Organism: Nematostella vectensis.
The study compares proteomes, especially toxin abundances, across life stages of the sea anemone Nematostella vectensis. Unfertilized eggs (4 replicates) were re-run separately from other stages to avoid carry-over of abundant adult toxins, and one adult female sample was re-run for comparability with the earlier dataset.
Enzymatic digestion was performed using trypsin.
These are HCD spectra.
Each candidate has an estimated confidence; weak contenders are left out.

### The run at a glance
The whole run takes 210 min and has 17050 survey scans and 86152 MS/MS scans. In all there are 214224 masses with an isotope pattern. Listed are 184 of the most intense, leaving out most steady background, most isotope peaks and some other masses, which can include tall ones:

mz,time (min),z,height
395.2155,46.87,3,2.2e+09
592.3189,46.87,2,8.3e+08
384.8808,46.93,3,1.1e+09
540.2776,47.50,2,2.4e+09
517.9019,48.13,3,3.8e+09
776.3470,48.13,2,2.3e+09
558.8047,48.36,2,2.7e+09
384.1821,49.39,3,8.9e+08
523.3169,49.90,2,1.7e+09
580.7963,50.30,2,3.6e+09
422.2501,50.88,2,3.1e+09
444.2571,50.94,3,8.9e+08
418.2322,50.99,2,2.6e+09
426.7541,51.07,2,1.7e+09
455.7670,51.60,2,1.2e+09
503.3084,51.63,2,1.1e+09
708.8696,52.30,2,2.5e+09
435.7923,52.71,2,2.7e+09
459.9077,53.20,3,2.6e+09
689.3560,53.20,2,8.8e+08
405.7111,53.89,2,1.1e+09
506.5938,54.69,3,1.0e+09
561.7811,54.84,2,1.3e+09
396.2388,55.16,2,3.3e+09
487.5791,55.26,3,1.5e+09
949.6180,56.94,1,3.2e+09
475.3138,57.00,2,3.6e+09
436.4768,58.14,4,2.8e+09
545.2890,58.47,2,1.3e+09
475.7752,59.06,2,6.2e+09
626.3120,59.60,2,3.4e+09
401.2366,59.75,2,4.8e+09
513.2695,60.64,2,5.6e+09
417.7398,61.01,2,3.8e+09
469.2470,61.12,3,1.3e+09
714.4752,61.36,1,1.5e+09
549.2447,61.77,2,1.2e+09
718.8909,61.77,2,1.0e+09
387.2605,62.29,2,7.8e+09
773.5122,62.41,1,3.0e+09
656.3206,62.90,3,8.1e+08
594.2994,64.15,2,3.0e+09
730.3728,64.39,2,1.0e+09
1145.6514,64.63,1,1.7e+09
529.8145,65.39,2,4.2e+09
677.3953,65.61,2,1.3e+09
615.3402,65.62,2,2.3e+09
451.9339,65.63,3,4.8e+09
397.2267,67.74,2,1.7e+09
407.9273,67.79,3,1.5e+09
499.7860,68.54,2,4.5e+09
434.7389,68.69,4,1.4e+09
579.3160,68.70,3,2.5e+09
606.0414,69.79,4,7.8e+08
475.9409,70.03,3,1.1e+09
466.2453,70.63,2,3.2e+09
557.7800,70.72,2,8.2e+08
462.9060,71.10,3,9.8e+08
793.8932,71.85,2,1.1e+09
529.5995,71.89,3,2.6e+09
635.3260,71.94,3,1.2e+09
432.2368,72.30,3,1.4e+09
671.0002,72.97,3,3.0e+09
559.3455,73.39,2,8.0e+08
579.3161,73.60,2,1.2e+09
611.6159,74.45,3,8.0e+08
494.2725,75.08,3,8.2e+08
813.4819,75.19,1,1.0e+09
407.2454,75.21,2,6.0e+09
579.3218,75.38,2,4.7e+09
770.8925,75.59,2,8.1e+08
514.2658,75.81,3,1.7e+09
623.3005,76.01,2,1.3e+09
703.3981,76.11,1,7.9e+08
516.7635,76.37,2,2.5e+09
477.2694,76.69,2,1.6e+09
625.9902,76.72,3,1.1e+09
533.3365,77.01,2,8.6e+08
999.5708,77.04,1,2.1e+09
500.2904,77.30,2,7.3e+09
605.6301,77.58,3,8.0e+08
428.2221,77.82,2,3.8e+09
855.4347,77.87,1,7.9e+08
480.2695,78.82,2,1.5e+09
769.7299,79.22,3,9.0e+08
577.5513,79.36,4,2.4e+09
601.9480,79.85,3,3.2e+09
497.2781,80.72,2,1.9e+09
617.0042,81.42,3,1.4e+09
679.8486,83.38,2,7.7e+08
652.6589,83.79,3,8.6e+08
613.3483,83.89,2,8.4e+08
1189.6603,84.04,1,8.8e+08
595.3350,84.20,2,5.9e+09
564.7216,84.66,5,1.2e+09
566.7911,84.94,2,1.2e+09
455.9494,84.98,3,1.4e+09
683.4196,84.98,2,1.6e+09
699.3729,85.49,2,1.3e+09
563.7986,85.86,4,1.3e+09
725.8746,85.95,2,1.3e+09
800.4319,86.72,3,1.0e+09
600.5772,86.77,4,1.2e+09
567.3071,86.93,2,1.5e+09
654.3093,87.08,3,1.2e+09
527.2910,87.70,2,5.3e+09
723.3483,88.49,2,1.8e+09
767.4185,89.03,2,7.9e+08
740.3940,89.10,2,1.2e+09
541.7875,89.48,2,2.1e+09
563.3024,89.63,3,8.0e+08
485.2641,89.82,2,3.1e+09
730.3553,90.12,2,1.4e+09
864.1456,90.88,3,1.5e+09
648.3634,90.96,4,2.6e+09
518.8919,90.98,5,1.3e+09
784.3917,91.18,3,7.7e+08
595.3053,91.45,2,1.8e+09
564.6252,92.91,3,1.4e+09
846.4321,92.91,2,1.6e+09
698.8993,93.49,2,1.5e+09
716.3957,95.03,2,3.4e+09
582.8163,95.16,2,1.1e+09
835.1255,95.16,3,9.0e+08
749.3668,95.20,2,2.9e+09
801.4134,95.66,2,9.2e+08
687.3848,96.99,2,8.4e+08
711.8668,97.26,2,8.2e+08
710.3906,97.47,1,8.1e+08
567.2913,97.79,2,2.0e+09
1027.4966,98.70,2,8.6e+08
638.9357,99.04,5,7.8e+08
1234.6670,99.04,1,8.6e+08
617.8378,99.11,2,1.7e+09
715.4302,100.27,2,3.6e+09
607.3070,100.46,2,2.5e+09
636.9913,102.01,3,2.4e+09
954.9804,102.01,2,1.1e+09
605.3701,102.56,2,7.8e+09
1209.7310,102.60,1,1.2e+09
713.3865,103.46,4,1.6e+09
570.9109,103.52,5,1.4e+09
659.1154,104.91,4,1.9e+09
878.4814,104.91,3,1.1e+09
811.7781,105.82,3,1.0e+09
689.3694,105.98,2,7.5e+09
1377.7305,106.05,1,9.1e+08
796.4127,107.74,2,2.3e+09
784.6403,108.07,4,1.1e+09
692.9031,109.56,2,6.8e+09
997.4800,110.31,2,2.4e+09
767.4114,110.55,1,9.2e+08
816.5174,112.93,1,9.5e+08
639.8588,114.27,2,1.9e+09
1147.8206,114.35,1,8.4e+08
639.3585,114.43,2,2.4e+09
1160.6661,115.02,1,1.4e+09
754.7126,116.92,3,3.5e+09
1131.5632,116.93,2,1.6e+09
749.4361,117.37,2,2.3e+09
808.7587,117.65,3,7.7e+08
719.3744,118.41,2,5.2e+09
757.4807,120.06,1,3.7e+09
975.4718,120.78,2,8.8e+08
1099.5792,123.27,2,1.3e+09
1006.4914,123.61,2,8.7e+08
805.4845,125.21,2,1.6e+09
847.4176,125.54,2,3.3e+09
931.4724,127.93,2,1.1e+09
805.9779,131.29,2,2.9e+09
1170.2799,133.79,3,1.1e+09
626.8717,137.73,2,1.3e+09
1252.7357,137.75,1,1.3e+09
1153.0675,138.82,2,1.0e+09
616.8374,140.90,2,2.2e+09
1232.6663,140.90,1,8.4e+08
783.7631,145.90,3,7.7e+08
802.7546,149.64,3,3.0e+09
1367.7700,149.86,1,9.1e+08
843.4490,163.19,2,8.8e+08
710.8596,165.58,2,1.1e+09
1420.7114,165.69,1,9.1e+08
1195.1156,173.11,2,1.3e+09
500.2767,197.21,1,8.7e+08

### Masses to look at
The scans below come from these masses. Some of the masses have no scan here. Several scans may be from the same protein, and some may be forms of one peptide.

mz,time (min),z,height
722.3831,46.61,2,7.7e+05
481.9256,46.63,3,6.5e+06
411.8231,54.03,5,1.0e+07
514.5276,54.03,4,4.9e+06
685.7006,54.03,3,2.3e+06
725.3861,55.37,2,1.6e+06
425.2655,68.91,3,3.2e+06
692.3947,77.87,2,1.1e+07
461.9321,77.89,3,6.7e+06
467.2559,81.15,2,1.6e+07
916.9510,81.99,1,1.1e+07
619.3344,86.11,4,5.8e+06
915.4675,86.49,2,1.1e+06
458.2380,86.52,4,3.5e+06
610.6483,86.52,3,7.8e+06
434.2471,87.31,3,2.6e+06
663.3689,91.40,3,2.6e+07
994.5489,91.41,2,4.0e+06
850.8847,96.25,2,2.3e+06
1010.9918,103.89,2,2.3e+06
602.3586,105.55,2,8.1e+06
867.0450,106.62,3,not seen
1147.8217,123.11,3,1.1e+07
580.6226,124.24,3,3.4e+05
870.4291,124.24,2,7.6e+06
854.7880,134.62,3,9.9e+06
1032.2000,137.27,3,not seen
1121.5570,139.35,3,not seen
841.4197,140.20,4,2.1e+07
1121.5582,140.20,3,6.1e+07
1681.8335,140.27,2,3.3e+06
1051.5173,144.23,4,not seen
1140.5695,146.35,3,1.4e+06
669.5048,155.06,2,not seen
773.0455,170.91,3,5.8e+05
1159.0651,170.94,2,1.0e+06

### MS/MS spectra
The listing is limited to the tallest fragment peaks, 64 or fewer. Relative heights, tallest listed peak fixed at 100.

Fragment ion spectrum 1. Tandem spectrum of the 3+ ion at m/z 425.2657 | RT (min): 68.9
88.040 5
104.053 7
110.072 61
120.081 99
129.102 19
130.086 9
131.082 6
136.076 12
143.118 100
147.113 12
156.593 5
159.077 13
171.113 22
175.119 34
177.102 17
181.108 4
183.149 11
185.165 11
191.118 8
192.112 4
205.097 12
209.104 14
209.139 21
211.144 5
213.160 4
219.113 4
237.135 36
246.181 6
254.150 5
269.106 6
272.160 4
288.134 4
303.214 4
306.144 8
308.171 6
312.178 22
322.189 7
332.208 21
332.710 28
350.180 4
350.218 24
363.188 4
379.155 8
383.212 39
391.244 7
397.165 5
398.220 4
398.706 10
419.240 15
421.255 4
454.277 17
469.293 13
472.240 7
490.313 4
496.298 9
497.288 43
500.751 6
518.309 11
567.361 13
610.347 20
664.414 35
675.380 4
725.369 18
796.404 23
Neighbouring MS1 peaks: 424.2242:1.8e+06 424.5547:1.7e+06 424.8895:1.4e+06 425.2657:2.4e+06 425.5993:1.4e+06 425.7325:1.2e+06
Likeliest peptide: HVLFIPLAHVK - 99%
From: ECT2 PH domain-containing protein (NEMVEDRAFT_v1g222801, A7T605)
Interpreted peaks: 110.072 [imm(H)], 120.081 [imm(F)], 129.102 [y(1)-H2O], 130.086 [y(1)-NH3], 147.113 [y(1)], 181.108 [internal AH-CO], 183.149 [internal IP-CO], 185.165 [internal VL-CO], 209.104 [internal AH], 209.139 [a(2)], 211.144 [internal IP], 213.160 [internal VL], 237.135 [b(2)], 246.181 [y(2)], 308.171 [internal AHV], 322.189 [internal LAH], 332.208 [b(3)-H2O], 332.710 [y(6)^2+], 350.218 [b(3)], 419.240 [internal PLAH], 421.255 [internal LAHV], 454.277 [y(4)], 469.293 [a(4)], 497.288 [b(4)], 518.309 [internal PLAHV], 567.361 [y(5)], 664.414 [y(6)]

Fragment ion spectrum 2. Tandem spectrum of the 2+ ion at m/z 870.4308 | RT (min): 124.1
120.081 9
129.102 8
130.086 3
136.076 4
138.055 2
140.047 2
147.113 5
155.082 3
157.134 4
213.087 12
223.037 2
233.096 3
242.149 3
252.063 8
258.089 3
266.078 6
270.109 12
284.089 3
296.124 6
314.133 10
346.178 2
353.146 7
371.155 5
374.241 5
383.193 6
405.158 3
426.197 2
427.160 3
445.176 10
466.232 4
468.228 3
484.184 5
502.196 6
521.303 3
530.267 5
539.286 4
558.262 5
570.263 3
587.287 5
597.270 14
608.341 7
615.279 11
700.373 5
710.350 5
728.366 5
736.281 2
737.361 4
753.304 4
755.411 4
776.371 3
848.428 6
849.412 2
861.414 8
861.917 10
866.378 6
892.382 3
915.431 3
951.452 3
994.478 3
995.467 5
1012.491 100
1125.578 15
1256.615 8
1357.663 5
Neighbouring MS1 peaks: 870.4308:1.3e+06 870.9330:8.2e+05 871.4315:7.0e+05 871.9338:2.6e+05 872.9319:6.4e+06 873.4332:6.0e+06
Likeliest peptide: IGPDTMIPC[Carbamidomethyl]FSFNLK - 99%
From: Uncharacterized protein (NEMVEDRAFT_v1g60452, A7T4G1)
Interpreted peaks: 120.081 [imm(F)], 129.102 [y(1)-H2O], 130.086 [y(1)-NH3], 147.113 [y(1)], 155.082 [internal GP], 213.087 [internal PD], 233.096 [internal TM], 258.089 [internal PC[Carbamidomethyl]], 270.109 [internal GPD], 296.124 [internal PDT-H2O], 314.133 [internal PDT], 346.178 [internal TMI], 371.155 [internal GPDT], 374.241 [y(3)], 383.193 [b(4)], 405.158 [internal PC[Carbamidomethyl]F], 445.176 [internal PDTM], 466.232 [b(5)-H2O], 521.303 [y(4)], 558.262 [internal PDTMI], 587.287 [a(6)], 597.270 [b(6)-H2O], 608.341 [y(5)], 615.279 [b(6)], 700.373 [a(7)], 710.350 [b(7)-H2O], 728.366 [b(7)], 753.304 [internal PC[Carbamidomethyl]FSFN], 755.411 [y(6)], 776.371 [y(13)-H2O^2+], 861.414 [precursor-H2O^2+], 861.917 [precursor-NH3^2+], 915.431 [y(7)], 994.478 [y(8)-H2O], 995.467 [y(8)-NH3], 1012.491 [y(8)], 1125.578 [y(9)], 1256.615 [y(10)], 1357.663 [y(11)]

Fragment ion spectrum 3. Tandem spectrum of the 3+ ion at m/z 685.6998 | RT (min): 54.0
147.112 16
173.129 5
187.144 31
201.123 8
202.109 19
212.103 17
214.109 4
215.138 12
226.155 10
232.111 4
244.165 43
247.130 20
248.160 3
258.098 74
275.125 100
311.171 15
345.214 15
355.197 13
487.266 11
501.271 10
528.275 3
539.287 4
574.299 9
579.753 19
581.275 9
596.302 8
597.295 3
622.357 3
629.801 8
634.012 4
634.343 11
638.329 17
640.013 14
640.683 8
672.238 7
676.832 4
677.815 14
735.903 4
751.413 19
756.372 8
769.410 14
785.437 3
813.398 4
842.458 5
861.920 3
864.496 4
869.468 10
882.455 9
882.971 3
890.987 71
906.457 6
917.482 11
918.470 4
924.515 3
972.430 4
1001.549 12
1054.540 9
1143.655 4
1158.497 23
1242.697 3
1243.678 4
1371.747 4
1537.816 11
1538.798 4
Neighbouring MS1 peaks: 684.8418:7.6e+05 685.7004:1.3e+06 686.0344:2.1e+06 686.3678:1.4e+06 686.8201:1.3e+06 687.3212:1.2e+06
Likeliest peptide: HHPNVVELQHILHQEPK - 99%
From: Protein kinase domain-containing protein (NEMVEDRAFT_v1g228964, A7RXS1)
Interpreted peaks: 147.112 [y(1)], 212.103 [internal PN], 226.155 [y(2)-H2O], 244.165 [y(2)], 247.130 [a(2)], 275.125 [b(2)], 311.171 [internal PNV], 355.197 [y(3)-H2O], 501.271 [y(4)], 596.302 [b(10)^2+], 638.329 [y(5)], 640.013 [y(16)^3+], 735.903 [y(12)^2+], 751.413 [y(6)], 769.410 [b(13)-NH3^2+], 785.437 [y(13)^2+], 813.398 [b(7)], 842.458 [y(14)^2+], 864.496 [y(7)], 890.987 [y(15)^2+], 906.457 [b(15)^2+], 1001.549 [y(8)], 1054.540 [b(9)], 1242.697 [y(10)], 1371.747 [y(11)], 1537.816 [b(13)-NH3]

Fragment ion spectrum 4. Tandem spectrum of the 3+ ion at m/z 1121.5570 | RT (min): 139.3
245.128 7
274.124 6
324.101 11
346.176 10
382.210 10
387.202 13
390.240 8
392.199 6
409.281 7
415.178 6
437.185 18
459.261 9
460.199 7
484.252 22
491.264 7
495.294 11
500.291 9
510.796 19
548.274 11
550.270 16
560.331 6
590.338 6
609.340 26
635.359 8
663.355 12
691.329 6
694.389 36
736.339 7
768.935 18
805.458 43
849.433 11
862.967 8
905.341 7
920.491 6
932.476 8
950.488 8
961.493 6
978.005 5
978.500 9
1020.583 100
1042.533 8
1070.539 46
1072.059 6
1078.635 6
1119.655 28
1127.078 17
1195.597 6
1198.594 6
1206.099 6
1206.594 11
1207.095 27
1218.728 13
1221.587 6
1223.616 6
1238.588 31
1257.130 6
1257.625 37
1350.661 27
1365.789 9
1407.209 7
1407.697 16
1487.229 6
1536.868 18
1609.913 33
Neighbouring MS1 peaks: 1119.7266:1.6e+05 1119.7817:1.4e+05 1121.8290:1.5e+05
Likeliest peptide: LLYC[Carbamidomethyl]LWTC[Carbamidomethyl]LGQDDDPFFVVPTKPLPPDR - 99%
From: Uncharacterized protein (NEMVEDRAFT_v1g60452, A7T4G1)
Interpreted peaks: 245.128 [internal PF], 274.124 [internal C[Carbamidomethyl]L], 324.101 [internal YC[Carbamidomethyl]], 387.202 [y(3)], 390.240 [b(3)], 392.199 [internal PFF], 437.185 [internal LYC[Carbamidomethyl]], 460.199 [internal C[Carbamidomethyl]LW], 484.252 [y(4)], 491.264 [internal PFFV], 510.796 [y(9)^2+], 550.270 [b(4)], 560.331 [y(10)^2+], 590.338 [internal PFFVV], 635.359 [a(5)], 663.355 [b(5)], 694.389 [y(6)], 805.458 [y(14)^2+], 849.433 [b(6)], 862.967 [y(15)^2+], 920.491 [y(16)^2+], 932.476 [b(7)-H2O], 950.488 [b(7)], 978.005 [y(17)^2+], 978.500 [y(17)^2+ isotope], 1020.583 [y(9)], 1070.539 [y(19)^2+], 1119.655 [y(10)], 1127.078 [y(20)^2+], 1198.594 [y(21)-NH3^2+], 1207.095 [y(21)^2+], 1218.728 [y(11)], 1257.625 [y(22)^2+], 1350.661 [y(23)^2+], 1365.789 [y(12)], 1407.209 [y(24)^2+], 1487.229 [y(25)^2+], 1609.913 [y(14)]

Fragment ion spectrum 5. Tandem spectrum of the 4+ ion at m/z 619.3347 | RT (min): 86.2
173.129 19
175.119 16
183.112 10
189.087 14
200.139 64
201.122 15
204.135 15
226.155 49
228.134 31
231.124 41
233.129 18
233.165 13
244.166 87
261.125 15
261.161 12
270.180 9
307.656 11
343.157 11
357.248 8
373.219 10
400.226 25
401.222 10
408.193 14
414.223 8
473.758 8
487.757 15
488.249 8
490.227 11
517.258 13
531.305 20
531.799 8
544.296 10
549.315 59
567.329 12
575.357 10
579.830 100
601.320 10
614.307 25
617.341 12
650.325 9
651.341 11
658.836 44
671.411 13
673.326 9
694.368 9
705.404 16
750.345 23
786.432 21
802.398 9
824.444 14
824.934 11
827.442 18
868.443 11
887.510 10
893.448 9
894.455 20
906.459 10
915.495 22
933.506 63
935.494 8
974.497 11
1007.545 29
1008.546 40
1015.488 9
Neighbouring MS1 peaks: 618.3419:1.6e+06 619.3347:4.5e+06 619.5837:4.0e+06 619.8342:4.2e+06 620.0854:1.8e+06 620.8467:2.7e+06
Likeliest peptide: TSLKHPYFLNDPKFDINSLPK - 99%
From: Protein kinase domain-containing protein (NEMVEDRAFT_v1g228964, A7RXS1)
Interpreted peaks: 173.129 [internal SL-CO], 183.112 [internal SL-H2O], 189.087 [b(2)], 200.139 [internal LN-CO], 201.122 [internal SL], 226.155 [y(2)-H2O], 228.134 [internal LN], 233.129 [internal PY-CO], 233.165 [internal FL-CO], 244.166 [y(2)], 261.125 [internal PY], 261.161 [internal FL], 357.248 [y(3)], 401.222 [b(10)^3+], 408.193 [internal PYF], 414.223 [b(7)^2+], 487.757 [b(8)^2+], 488.249 [internal DPKF], 490.227 [internal FLND], 531.305 [y(9)^2+], 544.296 [b(9)^2+], 549.315 [b(5)-H2O], 567.329 [b(5)], 579.830 [y(10)^2+], 601.320 [b(10)^2+], 650.325 [b(11)-NH3^2+], 658.836 [b(11)^2+], 671.411 [y(6)], 694.368 [y(12)^2+], 750.345 [internal PYFLND], 786.432 [y(7)], 824.444 [y(14)^2+], 827.442 [b(7)], 893.448 [b(15)-H2O^2+], 915.495 [y(8)-H2O], 933.506 [y(8)], 974.497 [b(8)]

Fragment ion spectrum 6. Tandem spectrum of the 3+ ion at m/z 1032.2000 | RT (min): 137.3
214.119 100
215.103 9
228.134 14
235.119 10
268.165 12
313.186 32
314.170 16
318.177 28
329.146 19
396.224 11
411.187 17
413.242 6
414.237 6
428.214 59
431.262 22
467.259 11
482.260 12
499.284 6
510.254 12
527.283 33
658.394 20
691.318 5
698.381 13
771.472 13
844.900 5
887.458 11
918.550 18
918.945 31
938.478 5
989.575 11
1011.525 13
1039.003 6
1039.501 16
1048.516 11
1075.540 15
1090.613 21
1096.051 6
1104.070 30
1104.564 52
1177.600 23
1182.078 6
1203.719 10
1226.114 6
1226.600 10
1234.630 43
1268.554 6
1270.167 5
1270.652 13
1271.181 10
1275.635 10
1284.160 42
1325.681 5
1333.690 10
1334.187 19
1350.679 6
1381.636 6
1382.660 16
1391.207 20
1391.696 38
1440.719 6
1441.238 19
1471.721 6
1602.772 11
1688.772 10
Likeliest peptide: VNVDVVNFGEEESNTEKLTAFINILNGK isolated at M+1 - 99%
From: 26S proteasome non-ATPase regulatory subunit 4 (NEMVEDRAFT_v1g236108, A7SYY2)
Interpreted peaks: 214.119 [b(2)], 215.103 [internal VD], 228.134 [internal IN], 313.186 [b(3)], 314.170 [internal VDV], 318.177 [y(3)], 329.146 [internal NVD], 411.187 [b(4)-NH3], 413.242 [internal VDVV], 414.237 [y(4)-NH3], 428.214 [b(4)], 431.262 [y(4)], 499.284 [a(5)], 510.254 [b(5)-NH3], 527.283 [b(5)], 658.394 [y(6)], 771.472 [y(7)], 887.458 [b(8)], 918.550 [y(8)], 989.575 [y(9)], 1075.540 [y(19)^2+], 1090.613 [y(10)], 1104.070 [y(20)^2+], 1104.564 [y(20)^2+ isotope], 1177.600 [y(21)^2+], 1203.719 [y(11)], 1226.114 [y(22)-NH3^2+], 1234.630 [y(22)^2+], 1275.635 [b(23)^2+], 1284.160 [y(23)^2+], 1333.690 [y(24)^2+], 1334.187 [y(24)^2+ isotope], 1382.660 [y(25)-NH3^2+], 1391.207 [y(25)^2+], 1440.719 [y(26)^2+]

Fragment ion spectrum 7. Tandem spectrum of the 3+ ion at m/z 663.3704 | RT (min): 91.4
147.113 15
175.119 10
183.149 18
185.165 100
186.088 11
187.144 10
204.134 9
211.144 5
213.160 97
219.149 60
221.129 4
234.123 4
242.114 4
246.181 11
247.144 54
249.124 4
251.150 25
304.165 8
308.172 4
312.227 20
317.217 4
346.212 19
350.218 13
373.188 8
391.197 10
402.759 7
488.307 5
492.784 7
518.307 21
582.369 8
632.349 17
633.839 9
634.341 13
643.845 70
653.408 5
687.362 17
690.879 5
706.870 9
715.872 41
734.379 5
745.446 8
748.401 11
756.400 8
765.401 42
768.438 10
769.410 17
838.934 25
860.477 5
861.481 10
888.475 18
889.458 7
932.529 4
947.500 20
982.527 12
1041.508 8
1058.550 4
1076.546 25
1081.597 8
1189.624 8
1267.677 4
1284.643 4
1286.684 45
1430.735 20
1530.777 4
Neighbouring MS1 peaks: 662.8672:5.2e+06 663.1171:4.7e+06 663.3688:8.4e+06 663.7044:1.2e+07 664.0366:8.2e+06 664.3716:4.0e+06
Likeliest peptide: IVVFVGSPIESDEKEIVK - 99%
From: 26S proteasome non-ATPase regulatory subunit 4 (NEMVEDRAFT_v1g236108, A7SYY2)
Interpreted peaks: 147.113 [y(1)], 183.149 [internal PI-CO], 185.165 [a(2)], 211.144 [internal PI], 213.160 [b(2)], 219.149 [internal VF-CO], 242.114 [internal GSP], 246.181 [y(2)], 247.144 [internal VF], 304.165 [internal FVG], 312.227 [b(3)], 346.212 [internal VVF], 391.197 [internal FVGS], 488.307 [y(4)], 643.845 [y(11)^2+], 687.362 [y(12)^2+], 706.870 [y(13)-H2O^2+], 715.872 [y(13)^2+], 745.446 [y(6)], 756.400 [y(14)-H2O^2+], 765.401 [y(14)^2+], 838.934 [y(15)^2+], 860.477 [y(7)], 888.475 [y(16)^2+], 947.500 [y(8)], 1076.546 [y(9)], 1189.624 [y(10)], 1286.684 [y(11)], 1430.735 [y(13)]

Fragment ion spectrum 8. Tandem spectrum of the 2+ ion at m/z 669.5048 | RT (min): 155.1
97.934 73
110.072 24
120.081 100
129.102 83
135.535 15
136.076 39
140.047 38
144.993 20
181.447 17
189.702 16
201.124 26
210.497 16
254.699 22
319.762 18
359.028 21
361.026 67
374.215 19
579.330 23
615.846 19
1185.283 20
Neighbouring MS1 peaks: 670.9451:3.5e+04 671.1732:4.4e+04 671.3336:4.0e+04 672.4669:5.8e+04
Likeliest peptide: unknown

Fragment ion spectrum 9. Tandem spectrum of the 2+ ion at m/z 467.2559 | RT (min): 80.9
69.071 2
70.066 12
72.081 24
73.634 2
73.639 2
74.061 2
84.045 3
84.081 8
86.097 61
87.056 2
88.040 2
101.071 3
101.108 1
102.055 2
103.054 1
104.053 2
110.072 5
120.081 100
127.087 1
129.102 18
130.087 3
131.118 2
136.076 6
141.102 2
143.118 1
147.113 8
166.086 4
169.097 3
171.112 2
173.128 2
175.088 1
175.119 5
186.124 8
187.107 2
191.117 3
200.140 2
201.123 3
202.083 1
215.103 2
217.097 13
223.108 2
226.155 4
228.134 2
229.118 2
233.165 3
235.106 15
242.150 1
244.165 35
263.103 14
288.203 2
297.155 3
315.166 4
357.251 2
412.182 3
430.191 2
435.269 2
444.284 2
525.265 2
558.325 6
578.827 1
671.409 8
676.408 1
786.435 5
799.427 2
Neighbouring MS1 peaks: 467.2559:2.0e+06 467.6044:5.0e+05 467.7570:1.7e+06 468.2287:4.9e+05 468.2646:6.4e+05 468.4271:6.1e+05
Against scan 5, the neutral mass is about 1540.81 Da lighter. Recurring here: that scan's y(2), y(3), y(6) and y(7).
Likeliest peptide: FDINSLPK - 99%
From: Protein kinase domain-containing protein (NEMVEDRAFT_v1g228964, A7RXS1)
Interpreted peaks: 70.066 [imm(P)], 84.081 [imm(K-NH3)], 86.097 [imm(L/I)], 87.056 [imm(N)], 88.040 [imm(D)], 101.108 [imm(K)], 120.081 [imm(F)], 129.102 [y(1)-H2O], 130.087 [y(1)-NH3], 147.113 [y(1)], 173.128 [internal SL-CO], 200.140 [internal IN-CO], 201.123 [internal SL], 202.083 [internal NS], 226.155 [y(2)-H2O], 228.134 [internal IN], 229.118 [internal DI], 235.106 [a(2)], 244.165 [y(2)], 263.103 [b(2)], 297.155 [internal INS-H2O], 315.166 [internal INS], 357.251 [y(3)], 430.191 [internal DINS], 444.284 [y(4)], 558.325 [y(5)], 671.409 [y(6)], 786.435 [y(7)]

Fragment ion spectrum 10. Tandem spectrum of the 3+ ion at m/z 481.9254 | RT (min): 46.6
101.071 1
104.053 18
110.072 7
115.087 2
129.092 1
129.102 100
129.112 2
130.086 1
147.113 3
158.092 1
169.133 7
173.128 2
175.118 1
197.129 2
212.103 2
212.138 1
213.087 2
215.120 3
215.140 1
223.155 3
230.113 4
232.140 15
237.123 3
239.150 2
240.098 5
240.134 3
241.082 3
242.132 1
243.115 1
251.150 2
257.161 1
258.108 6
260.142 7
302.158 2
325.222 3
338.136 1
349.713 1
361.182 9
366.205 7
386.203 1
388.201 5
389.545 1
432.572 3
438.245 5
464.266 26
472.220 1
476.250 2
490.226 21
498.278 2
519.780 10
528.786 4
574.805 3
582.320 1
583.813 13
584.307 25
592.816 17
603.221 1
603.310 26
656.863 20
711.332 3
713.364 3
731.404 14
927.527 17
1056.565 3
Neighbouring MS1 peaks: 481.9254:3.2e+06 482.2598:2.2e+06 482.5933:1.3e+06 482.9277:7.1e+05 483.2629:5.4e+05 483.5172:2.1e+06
Likeliest peptide: MKQEPVKIEEGR - 99%
From: Uncharacterized protein (NEMVEDRAFT_v1g243859, A7S9Y5)
Interpreted peaks: 101.071 [imm(Q)], 104.053 [imm(M)], 129.112 [imm(R)], 158.092 [y(1)-NH3], 169.133 [internal PV-CO], 175.118 [y(1)], 197.129 [internal PV], 230.113 [internal QE-CO], 232.140 [y(2)], 240.098 [internal QE-H2O], 242.132 [b(2)-H2O], 243.115 [b(2)-NH3], 257.161 [internal KQ], 258.108 [internal QE], 260.142 [b(2)], 302.158 [y(5)^2+], 325.222 [internal PVK], 361.182 [y(3)], 366.205 [y(6)^2+], 386.203 [internal KQE], 388.201 [b(3)], 438.245 [y(11)^3+], 464.266 [y(8)^2+], 476.250 [precursor-NH3^3+], 490.226 [y(4)], 519.780 [y(9)-H2O^2+], 528.786 [y(9)^2+], 583.813 [y(10)-H2O^2+], 584.307 [y(10)-NH3^2+], 592.816 [y(10)^2+], 603.310 [y(5)], 656.863 [y(11)^2+], 713.364 [b(6)], 731.404 [y(6)], 927.527 [y(8)], 1056.565 [y(9)]

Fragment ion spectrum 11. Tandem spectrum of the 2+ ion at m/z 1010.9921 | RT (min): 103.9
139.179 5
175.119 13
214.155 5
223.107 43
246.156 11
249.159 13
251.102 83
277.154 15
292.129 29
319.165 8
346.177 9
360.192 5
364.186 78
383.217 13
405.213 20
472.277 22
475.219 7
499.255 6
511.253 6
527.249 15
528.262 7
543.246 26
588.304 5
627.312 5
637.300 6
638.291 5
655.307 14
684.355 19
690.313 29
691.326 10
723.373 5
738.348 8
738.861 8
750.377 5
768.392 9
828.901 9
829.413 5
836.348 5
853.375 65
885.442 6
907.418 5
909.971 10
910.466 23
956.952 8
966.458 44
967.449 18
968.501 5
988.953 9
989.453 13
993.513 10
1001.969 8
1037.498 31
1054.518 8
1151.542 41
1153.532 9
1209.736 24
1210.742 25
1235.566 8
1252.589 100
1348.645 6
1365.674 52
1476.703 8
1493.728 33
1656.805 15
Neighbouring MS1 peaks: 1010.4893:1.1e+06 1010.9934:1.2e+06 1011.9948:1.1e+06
Likeliest peptide: SYLYQITNAIYFC[Carbamidomethyl]HAR isolated at M+1 - 99%
From: Protein kinase domain-containing protein (NEMVEDRAFT_v1g228964, A7RXS1)
Interpreted peaks: 175.119 [y(1)], 223.107 [a(2)], 246.156 [y(2)], 249.159 [internal YL-CO], 251.102 [b(2)], 277.154 [internal YL], 292.129 [internal YQ], 346.177 [b(3)-H2O], 364.186 [b(3)], 383.217 [y(3)], 405.213 [internal LYQ], 499.255 [a(4)], 527.249 [b(4)], 543.246 [y(4)], 627.312 [a(5)], 637.300 [b(5)-H2O], 655.307 [b(5)], 690.313 [y(5)], 738.861 [y(12)-NH3^2+], 750.377 [b(6)-H2O], 768.392 [b(6)], 828.901 [y(13)^2+], 836.348 [y(6)-NH3], 853.375 [y(6)], 885.442 [y(14)^2+], 966.458 [y(7)], 1001.969 [precursor-NH3^2+], 1037.498 [y(8)], 1054.518 [b(9)], 1151.542 [y(9)], 1235.566 [y(10)-NH3], 1252.589 [y(10)], 1348.645 [y(11)-NH3], 1365.674 [y(11)], 1476.703 [y(12)-NH3], 1493.728 [y(12)], 1656.805 [y(13)]

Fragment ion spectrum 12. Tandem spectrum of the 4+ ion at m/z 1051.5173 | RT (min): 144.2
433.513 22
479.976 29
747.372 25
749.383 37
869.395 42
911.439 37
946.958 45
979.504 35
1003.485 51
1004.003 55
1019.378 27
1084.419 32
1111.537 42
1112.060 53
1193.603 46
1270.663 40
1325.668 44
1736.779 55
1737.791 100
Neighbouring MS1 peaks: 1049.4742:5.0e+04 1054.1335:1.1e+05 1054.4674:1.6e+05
Likeliest peptide: unidentified

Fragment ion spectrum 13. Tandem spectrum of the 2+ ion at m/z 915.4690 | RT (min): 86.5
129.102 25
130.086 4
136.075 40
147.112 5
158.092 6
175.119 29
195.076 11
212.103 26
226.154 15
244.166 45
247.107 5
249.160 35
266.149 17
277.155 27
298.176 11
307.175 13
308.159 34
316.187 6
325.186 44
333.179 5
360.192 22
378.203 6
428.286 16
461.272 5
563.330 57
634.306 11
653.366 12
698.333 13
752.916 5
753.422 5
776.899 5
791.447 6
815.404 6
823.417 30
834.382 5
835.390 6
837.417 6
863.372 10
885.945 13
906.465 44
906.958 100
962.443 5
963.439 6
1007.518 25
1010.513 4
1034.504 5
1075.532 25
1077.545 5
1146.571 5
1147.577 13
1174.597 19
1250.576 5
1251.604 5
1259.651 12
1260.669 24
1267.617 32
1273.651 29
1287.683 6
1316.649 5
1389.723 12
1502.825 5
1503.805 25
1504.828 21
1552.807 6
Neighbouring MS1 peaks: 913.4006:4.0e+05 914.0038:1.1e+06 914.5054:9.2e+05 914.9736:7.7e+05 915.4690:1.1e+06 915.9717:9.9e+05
Likeliest peptide: RPLFHGDSEIDQLFR - 99%
From: Protein kinase domain-containing protein (NEMVEDRAFT_v1g228964, A7RXS1)
Interpreted peaks: 158.092 [y(1)-NH3], 175.119 [y(1)], 563.330 [y(4)], 634.306 [b(11)^2+], 698.333 [b(12)^2+], 791.447 [y(6)], 823.417 [b(7)], 837.417 [y(14)^2+], 906.465 [precursor-H2O^2+], 906.958 [precursor-NH3^2+], 1007.518 [y(8)], 1250.576 [b(11)-NH3], 1267.617 [b(11)], 1316.649 [y(11)]

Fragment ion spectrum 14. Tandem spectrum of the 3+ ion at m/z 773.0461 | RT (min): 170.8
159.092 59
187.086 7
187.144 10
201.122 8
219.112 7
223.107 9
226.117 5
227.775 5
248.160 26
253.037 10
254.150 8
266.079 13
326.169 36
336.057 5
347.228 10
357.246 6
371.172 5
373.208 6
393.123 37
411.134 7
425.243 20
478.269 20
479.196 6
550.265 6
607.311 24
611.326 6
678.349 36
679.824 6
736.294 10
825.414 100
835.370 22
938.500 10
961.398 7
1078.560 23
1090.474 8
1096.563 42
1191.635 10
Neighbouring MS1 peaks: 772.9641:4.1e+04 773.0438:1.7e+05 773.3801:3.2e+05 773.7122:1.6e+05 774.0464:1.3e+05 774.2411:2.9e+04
Likeliest peptide: YSC[Carbamidomethyl]PIDVWSIGTIFAEMVTK - 99%
From: Protein kinase domain-containing protein (NEMVEDRAFT_v1g228964, A7RXS1)
Interpreted peaks: 159.092 [imm(W)], 201.122 [internal SI], 219.112 [internal FA], 223.107 [a(2)], 248.160 [y(2)], 326.169 [internal PID], 347.228 [y(3)], 371.172 [internal C[Carbamidomethyl]PI], 393.123 [b(3)-H2O], 411.134 [b(3)], 478.269 [y(4)], 479.196 [internal FAEM], 607.311 [y(5)], 678.349 [y(6)], 736.294 [b(6)], 825.414 [y(7)], 835.370 [b(7)], 938.500 [y(8)], 1078.560 [y(10)-H2O], 1090.474 [b(9)-H2O], 1096.563 [y(10)], 1191.635 [y(11)-H2O]

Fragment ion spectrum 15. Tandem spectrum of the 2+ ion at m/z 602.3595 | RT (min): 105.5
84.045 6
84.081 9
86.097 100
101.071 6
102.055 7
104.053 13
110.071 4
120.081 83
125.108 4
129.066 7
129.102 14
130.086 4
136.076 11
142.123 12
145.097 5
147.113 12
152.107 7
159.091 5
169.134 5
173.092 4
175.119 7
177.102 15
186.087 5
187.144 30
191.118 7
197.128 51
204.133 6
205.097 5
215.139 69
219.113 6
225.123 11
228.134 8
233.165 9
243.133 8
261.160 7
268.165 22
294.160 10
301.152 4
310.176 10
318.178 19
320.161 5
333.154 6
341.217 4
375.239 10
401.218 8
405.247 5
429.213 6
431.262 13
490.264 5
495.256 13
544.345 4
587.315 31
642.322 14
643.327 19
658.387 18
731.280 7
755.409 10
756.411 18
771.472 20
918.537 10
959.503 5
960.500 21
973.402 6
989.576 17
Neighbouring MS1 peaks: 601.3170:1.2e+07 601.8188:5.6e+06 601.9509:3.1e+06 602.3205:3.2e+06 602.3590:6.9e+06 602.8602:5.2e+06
Likeliest peptide: LTAFINILNGK - 99%
From: 26S proteasome non-ATPase regulatory subunit 4 (NEMVEDRAFT_v1g236108, A7SYY2)
Interpreted peaks: 84.081 [imm(K-NH3)], 86.097 [imm(L/I)], 120.081 [imm(F)], 129.102 [y(1)-H2O], 130.086 [y(1)-NH3], 145.097 [internal TA-CO], 147.113 [y(1)], 173.092 [internal TA], 187.144 [a(2)], 191.118 [internal AF-CO], 197.128 [b(2)-H2O], 204.133 [y(2)], 215.139 [b(2)], 219.113 [internal AF], 228.134 [internal IN], 233.165 [internal FI-CO], 261.160 [internal FI], 268.165 [b(3)-H2O], 301.152 [y(3)-NH3], 318.178 [y(3)], 320.161 [internal TAF], 341.217 [internal INI], 431.262 [y(4)], 544.345 [y(5)], 658.387 [y(6)], 771.472 [y(7)], 918.537 [y(8)], 989.576 [y(9)]

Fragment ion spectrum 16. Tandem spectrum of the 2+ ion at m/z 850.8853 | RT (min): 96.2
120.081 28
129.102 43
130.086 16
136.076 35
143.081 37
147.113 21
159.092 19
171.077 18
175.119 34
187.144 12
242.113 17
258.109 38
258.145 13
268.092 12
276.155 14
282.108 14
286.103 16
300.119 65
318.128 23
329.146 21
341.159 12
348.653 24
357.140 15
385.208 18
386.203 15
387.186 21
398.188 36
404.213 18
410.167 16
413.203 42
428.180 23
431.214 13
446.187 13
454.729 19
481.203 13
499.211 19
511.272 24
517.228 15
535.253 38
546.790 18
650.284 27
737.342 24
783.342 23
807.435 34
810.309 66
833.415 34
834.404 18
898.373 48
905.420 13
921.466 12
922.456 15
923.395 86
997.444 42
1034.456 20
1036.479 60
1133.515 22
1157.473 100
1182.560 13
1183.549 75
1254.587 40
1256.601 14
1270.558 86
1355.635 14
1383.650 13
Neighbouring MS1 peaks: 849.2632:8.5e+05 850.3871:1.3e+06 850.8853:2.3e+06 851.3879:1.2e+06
Likeliest peptide: ESTILC[Carbamidomethyl]VDNSEFMR - 99%
From: 26S proteasome non-ATPase regulatory subunit 4 (NEMVEDRAFT_v1g236108, A7SYY2)
Interpreted peaks: 120.081 [imm(F)], 175.119 [y(1)], 300.119 [b(3)-H2O], 318.128 [b(3)], 329.146 [internal VDN], 413.203 [b(4)-H2O], 431.214 [b(4)], 783.342 [y(6)], 898.373 [y(7)], 997.444 [y(8)], 1157.473 [y(9)], 1270.558 [y(10)], 1383.650 [y(11)]

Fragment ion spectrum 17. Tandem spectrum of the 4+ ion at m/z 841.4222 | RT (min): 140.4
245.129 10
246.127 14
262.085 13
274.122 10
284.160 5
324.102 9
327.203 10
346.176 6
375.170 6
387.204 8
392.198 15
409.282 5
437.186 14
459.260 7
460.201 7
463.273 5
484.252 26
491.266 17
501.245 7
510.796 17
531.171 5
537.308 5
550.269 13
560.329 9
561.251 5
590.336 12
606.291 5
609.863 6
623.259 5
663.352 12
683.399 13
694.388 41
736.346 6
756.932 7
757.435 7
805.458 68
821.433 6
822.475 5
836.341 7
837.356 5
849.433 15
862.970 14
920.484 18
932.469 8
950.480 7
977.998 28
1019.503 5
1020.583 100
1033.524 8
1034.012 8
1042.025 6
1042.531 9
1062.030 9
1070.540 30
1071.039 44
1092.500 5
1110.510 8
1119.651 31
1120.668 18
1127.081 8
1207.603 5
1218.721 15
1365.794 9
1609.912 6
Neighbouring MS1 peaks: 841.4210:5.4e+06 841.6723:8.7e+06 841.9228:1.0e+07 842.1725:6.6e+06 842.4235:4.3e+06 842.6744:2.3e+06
The same neutral mass as scan 4, at another charge. Shared peaks include scan 4's y(12), y(14), y(14)^2+, y(15)^2+, y(16)^2+, y(17)^2+, y(19)^2+ and y(20)^2+.
Likeliest peptide: LLYC[Carbamidomethyl]LWTC[Carbamidomethyl]LGQDDDPFFVVPTKPLPPDR - 99%
From: Uncharacterized protein (NEMVEDRAFT_v1g60452, A7T4G1)
Interpreted peaks: 245.129 [internal PF], 246.127 [internal C[Carbamidomethyl]L-CO], 262.085 [internal TC[Carbamidomethyl]], 274.122 [internal C[Carbamidomethyl]L], 324.102 [internal YC[Carbamidomethyl]], 327.203 [internal PTK], 375.170 [internal TC[Carbamidomethyl]L], 392.198 [internal PFF], 437.186 [internal LYC[Carbamidomethyl]], 460.201 [internal C[Carbamidomethyl]LW], 484.252 [y(4)], 491.266 [internal PFFV], 510.796 [y(9)^2+], 537.308 [y(14)^3+], 550.269 [b(4)], 560.329 [y(10)^2+], 561.251 [internal C[Carbamidomethyl]LWT], 590.336 [internal PFFVV], 609.863 [y(11)^2+], 663.352 [b(5)], 683.399 [y(12)^2+], 694.388 [y(6)], 756.932 [y(13)^2+], 757.435 [y(13)^2+ isotope], 805.458 [y(14)^2+], 821.433 [a(6)], 849.433 [b(6)], 862.970 [y(15)^2+], 920.484 [y(16)^2+], 932.469 [b(7)-H2O], 950.480 [b(7)], 977.998 [y(17)^2+], 1020.583 [y(9)], 1033.524 [y(18)-NH3^2+], 1042.025 [y(18)^2+], 1042.531 [y(18)^2+ isotope], 1062.030 [y(19)-NH3^2+], 1070.540 [y(19)^2+], 1071.039 [y(19)^2+ isotope], 1092.500 [b(8)-H2O], 1110.510 [b(8)], 1119.651 [y(10)], 1127.081 [y(20)^2+], 1218.721 [y(11)], 1365.794 [y(12)], 1609.912 [y(14)]

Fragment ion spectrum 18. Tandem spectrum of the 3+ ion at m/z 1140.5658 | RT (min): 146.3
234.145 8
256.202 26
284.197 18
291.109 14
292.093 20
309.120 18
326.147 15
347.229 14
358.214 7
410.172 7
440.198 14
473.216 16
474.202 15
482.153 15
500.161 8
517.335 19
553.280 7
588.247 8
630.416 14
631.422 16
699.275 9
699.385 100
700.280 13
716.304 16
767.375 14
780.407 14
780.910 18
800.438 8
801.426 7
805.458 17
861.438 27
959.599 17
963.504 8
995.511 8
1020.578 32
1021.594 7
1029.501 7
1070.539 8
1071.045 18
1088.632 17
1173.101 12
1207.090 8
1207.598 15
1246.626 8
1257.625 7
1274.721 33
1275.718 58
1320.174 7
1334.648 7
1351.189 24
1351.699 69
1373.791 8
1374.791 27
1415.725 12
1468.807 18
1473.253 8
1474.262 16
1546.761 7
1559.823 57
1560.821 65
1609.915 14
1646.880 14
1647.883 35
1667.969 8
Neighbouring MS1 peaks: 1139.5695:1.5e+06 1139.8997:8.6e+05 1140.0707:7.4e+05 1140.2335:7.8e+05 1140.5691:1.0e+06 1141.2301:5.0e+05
Likeliest peptide: [Carbamidomethyl]-LLYC[Carbamidomethyl]LWTC[Carbamidomethyl]LGQDDDPFFVVPTKPLPPDR - 25%
From: Uncharacterized protein (NEMVEDRAFT_v1g60452, A7T4G1), if the peptide is right
Interpreted peaks: 256.202 [a(2)], 284.197 [b(2)], 805.458 [y(14)^2+], 1020.578 [y(9)], 1070.539 [y(19)^2+], 1071.045 [y(19)^2+ isotope], 1207.090 [y(21)^2+], 1207.598 [y(21)^2+ isotope], 1257.625 [y(22)^2+], 1609.915 [y(14)]

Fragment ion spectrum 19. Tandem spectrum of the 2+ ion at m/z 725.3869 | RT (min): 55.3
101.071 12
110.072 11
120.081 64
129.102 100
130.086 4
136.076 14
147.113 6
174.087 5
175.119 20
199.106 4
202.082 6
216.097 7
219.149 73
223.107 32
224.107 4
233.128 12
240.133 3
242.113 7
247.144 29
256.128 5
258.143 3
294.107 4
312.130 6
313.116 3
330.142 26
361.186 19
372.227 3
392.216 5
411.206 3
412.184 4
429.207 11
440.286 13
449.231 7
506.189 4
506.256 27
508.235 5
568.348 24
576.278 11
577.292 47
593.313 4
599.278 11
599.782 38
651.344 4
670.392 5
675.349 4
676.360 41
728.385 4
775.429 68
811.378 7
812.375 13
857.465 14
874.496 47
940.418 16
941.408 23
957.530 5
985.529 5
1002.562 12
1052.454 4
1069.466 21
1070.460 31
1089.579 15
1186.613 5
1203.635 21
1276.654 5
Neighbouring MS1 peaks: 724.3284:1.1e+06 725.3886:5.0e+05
Likeliest peptide: FVNSQVVVAGGSGTK - 99%
From: Uncharacterized protein (NEMVEDRAFT_v1g248723, A7T527)
Interpreted peaks: 101.071 [imm(Q)], 120.081 [imm(F)], 129.102 [y(1)-H2O], 130.086 [y(1)-NH3], 147.113 [y(1)], 174.087 [internal NS-CO], 202.082 [internal NS], 216.097 [internal SQ], 219.149 [a(2)], 247.144 [b(2)], 312.130 [internal NSQ-H2O], 330.142 [internal NSQ], 361.186 [b(3)], 392.216 [y(4)], 429.207 [internal VNSQ], 449.231 [y(5)], 506.256 [y(6)], 576.278 [b(5)], 577.292 [y(7)], 593.313 [y(13)-H2O^2+], 675.349 [b(6)], 676.360 [y(8)], 775.429 [y(9)], 857.465 [y(10)-NH3], 874.496 [y(10)], 985.529 [y(11)-NH3], 1002.562 [y(11)], 1089.579 [y(12)], 1186.613 [y(13)-NH3], 1203.635 [y(13)]
Apparently also in the isolation window: SYKEEC[Carbamidomethyl]SFLER (2+), giving 175.119 [y(1)], 508.235 [b(4)], 651.344 [y(5)], 811.378 [y(6)], 940.418 [y(7)], 1069.466 [y(8)]

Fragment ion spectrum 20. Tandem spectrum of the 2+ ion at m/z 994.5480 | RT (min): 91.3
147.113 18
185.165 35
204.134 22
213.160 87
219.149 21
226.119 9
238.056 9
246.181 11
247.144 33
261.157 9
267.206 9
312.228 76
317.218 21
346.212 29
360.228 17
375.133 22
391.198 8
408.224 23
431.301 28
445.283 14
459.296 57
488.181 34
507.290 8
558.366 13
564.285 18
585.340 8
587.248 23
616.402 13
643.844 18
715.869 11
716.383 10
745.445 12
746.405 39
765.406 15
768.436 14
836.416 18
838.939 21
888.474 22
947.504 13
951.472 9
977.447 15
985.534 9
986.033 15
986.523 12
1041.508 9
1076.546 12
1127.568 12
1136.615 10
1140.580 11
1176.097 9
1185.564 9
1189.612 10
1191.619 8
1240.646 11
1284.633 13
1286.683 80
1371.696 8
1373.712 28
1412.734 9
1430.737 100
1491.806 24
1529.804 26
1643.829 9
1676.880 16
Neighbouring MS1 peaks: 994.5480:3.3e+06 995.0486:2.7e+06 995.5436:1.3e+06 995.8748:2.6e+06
Same neutral mass as scan 7, in a different charge state and at about the same time. Recurring here: scan 7's y(9), y(11), y(11)^2+, y(13), y(13)^2+, y(14)^2+, y(15)^2+ and y(16)^2+.
Likeliest peptide: IVVFVGSPIESDEKEIVK - 99%
From: 26S proteasome non-ATPase regulatory subunit 4 (NEMVEDRAFT_v1g236108, A7SYY2)
Interpreted peaks: 147.113 [y(1)], 185.165 [a(2)], 213.160 [b(2)], 219.149 [internal VF-CO], 246.181 [y(2)], 247.144 [internal VF], 312.228 [b(3)], 346.212 [internal VVF], 391.198 [internal FVGS], 431.301 [a(4)], 445.283 [internal VVFV], 459.296 [b(4)], 558.366 [b(5)], 616.402 [y(5)], 643.844 [y(11)^2+], 715.869 [y(13)^2+], 745.445 [y(6)], 765.406 [y(14)^2+], 838.939 [y(15)^2+], 888.474 [y(16)^2+], 947.504 [y(8)], 986.033 [precursor-NH3^2+], 1076.546 [y(9)], 1286.683 [y(11)], 1373.712 [y(12)], 1412.734 [y(13)-H2O], 1430.737 [y(13)], 1529.804 [y(14)], 1676.880 [y(15)]

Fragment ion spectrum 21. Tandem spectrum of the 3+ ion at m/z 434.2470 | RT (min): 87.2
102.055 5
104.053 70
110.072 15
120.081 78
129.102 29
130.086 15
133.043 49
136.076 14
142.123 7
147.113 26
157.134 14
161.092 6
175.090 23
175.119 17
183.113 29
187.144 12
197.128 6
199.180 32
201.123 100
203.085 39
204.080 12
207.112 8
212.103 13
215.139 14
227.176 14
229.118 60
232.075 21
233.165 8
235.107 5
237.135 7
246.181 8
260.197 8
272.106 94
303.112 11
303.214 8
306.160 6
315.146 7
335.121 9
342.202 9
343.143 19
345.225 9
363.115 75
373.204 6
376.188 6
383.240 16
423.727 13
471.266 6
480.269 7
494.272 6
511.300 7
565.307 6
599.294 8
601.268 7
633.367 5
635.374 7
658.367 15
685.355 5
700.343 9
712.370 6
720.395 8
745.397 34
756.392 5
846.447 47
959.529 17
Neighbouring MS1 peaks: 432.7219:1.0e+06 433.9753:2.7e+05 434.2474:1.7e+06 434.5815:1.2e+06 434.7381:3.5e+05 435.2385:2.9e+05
Likeliest peptide: none found

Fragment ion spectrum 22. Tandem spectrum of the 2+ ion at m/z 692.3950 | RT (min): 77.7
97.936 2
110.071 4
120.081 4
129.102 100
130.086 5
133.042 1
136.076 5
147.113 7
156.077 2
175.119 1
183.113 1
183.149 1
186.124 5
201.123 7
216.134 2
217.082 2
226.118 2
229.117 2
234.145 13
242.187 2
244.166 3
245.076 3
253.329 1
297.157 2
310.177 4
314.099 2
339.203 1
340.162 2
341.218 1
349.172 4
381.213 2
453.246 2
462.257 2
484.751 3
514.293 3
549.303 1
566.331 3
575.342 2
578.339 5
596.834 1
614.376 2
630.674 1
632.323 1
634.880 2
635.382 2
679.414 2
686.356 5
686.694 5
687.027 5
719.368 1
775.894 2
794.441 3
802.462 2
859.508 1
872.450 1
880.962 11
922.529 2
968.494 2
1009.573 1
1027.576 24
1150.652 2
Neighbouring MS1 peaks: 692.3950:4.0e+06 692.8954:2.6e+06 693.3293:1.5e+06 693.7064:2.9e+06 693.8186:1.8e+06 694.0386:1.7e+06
Likeliest peptide: DLKPQNLLIDSK - 99%
From: Protein kinase domain-containing protein (NEMVEDRAFT_v1g228964, A7RXS1)
Interpreted peaks: 129.102 [y(1)-H2O], 130.086 [y(1)-NH3], 147.113 [y(1)], 201.123 [a(2)], 216.134 [y(2)-H2O], 229.117 [b(2)], 234.145 [y(2)], 339.203 [b(3)-H2O], 340.162 [internal PQN], 341.218 [internal NLL], 349.172 [y(3)], 453.246 [internal PQNL], 462.257 [y(4)], 514.293 [y(9)^2+], 566.331 [internal PQNLL], 575.342 [y(5)], 578.339 [y(10)^2+], 634.880 [y(11)^2+], 635.382 [y(11)^2+ isotope], 679.414 [internal PQNLLI], 802.462 [y(7)], 922.529 [b(8)], 1009.573 [y(9)-H2O], 1027.576 [y(9)], 1150.652 [b(10)]

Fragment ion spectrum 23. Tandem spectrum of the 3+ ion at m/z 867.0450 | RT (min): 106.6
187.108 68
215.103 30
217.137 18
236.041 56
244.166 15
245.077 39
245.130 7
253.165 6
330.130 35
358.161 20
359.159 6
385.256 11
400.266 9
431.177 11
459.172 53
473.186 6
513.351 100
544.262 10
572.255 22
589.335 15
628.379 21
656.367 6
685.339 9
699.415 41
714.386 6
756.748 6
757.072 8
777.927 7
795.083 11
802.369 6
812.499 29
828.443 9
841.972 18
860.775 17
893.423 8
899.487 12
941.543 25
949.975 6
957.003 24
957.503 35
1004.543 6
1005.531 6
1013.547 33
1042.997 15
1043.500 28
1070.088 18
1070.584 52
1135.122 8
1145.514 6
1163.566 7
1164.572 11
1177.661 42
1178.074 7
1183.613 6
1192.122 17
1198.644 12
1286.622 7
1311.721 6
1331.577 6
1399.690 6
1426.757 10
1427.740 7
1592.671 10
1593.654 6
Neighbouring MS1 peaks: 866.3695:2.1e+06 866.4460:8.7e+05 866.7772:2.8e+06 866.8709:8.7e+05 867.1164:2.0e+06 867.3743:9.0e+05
Likeliest peptide: LMSTTSDGTITC[Carbamidomethyl]WDLDNWSHMK - 60%
From: Uncharacterized protein (NEMVEDRAFT_v1g248723, A7T527), if the peptide is right
Interpreted peaks: 217.137 [a(2)], 245.130 [b(2)], 802.369 [y(6)], 1145.514 [y(9)], 1331.577 [y(10)], 1592.671 [y(12)]

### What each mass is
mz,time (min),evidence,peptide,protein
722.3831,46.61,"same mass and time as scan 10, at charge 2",MKQEPVKIEEGR,Uncharacterized protein (A7S9Y5)
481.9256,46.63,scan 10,MKQEPVKIEEGR,Uncharacterized protein (A7S9Y5)
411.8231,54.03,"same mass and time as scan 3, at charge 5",HHPNVVELQHILHQEPK,Protein kinase domain-containing protein (A7RXS1)
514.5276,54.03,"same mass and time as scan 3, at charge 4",HHPNVVELQHILHQEPK,Protein kinase domain-containing protein (A7RXS1)
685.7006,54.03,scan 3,HHPNVVELQHILHQEPK,Protein kinase domain-containing protein (A7RXS1)
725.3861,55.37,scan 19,FVNSQVVVAGGSGTK,Uncharacterized protein (A7T527)
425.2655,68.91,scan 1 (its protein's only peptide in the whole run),HVLFIPLAHVK,ECT2 PH domain-containing protein (A7T605) (rests on one peptide)
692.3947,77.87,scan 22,DLKPQNLLIDSK,Protein kinase domain-containing protein (A7RXS1)
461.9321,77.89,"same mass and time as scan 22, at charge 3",DLKPQNLLIDSK,Protein kinase domain-containing protein (A7RXS1)
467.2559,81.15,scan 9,FDINSLPK,Protein kinase domain-containing protein (A7RXS1)
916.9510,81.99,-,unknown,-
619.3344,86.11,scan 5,TSLKHPYFLNDPKFDINSLPK,Protein kinase domain-containing protein (A7RXS1)
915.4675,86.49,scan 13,RPLFHGDSEIDQLFR,Protein kinase domain-containing protein (A7RXS1)
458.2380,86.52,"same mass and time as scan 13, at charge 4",RPLFHGDSEIDQLFR,Protein kinase domain-containing protein (A7RXS1)
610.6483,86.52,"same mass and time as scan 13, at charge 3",RPLFHGDSEIDQLFR,Protein kinase domain-containing protein (A7RXS1)
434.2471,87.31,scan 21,unknown,-
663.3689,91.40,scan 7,IVVFVGSPIESDEKEIVK,26S proteasome non-ATPase regulatory subunit 4 (A7SYY2)
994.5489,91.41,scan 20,IVVFVGSPIESDEKEIVK,26S proteasome non-ATPase regulatory subunit 4 (A7SYY2)
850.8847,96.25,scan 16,ESTILC[Carbamidomethyl]VDNSEFMR,26S proteasome non-ATPase regulatory subunit 4 (A7SYY2)
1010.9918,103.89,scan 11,SYLYQITNAIYFC[Carbamidomethyl]HAR isolated at M+1,Protein kinase domain-containing protein (A7RXS1)
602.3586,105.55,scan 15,LTAFINILNGK,26S proteasome non-ATPase regulatory subunit 4 (A7SYY2)
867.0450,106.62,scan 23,LMSTTSDGTITC[Carbamidomethyl]WDLDNWSHMK (uncertain),"Uncharacterized protein (A7T527), if the peptide is right"
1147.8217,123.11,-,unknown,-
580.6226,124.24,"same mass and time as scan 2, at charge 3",IGPDTMIPC[Carbamidomethyl]FSFNLK,Uncharacterized protein (A7T4G1)
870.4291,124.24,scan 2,IGPDTMIPC[Carbamidomethyl]FSFNLK,Uncharacterized protein (A7T4G1)
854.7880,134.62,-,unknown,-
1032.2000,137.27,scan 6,VNVDVVNFGEEESNTEKLTAFINILNGK isolated at M+1,26S proteasome non-ATPase regulatory subunit 4 (A7SYY2)
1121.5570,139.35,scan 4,LLYC[Carbamidomethyl]LWTC[Carbamidomethyl]LGQDDDPFFVVPTKPLPPDR,Uncharacterized protein (A7T4G1)
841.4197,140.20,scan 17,LLYC[Carbamidomethyl]LWTC[Carbamidomethyl]LGQDDDPFFVVPTKPLPPDR,Uncharacterized protein (A7T4G1)
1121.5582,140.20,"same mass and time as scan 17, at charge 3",LLYC[Carbamidomethyl]LWTC[Carbamidomethyl]LGQDDDPFFVVPTKPLPPDR,Uncharacterized protein (A7T4G1)
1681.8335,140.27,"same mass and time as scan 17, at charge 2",LLYC[Carbamidomethyl]LWTC[Carbamidomethyl]LGQDDDPFFVVPTKPLPPDR,Uncharacterized protein (A7T4G1)
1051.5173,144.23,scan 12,unknown,-
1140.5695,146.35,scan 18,[Carbamidomethyl]-LLYC[Carbamidomethyl]LWTC[Carbamidomethyl]LGQDDDPFFVVPTKPLPPDR (only a guess),"Uncharacterized protein (A7T4G1), if the peptide is right"
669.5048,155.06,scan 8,unknown,-
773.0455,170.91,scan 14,YSC[Carbamidomethyl]PIDVWSIGTIFAEMVTK,Protein kinase domain-containing protein (A7RXS1)
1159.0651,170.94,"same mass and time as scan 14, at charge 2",YSC[Carbamidomethyl]PIDVWSIGTIFAEMVTK,Protein kinase domain-containing protein (A7RXS1)

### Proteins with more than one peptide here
- Scans 2, 4 and 17: 2 peptides of Uncharacterized protein (NEMVEDRAFT_v1g60452, A7T4G1). These scans cover residues 510-537 and 577-591 of its 592 residues. Scan 18 may belong here too.
- Scans 3, 5, 9, 11, 13, 14 and 22: 7 peptides of Protein kinase domain-containing protein (NEMVEDRAFT_v1g228964, A7RXS1). These scans cover residues 60-76, 106-121, 127-138, 180-214 and 279-299 of its 307 residues.
- Scans 6, 7, 15, 16 and 20: 4 peptides of 26S proteasome non-ATPase regulatory subunit 4 (NEMVEDRAFT_v1g236108, A7SYY2). These scans cover residues 4-17, 108-125 and 135-162 of its 400 residues.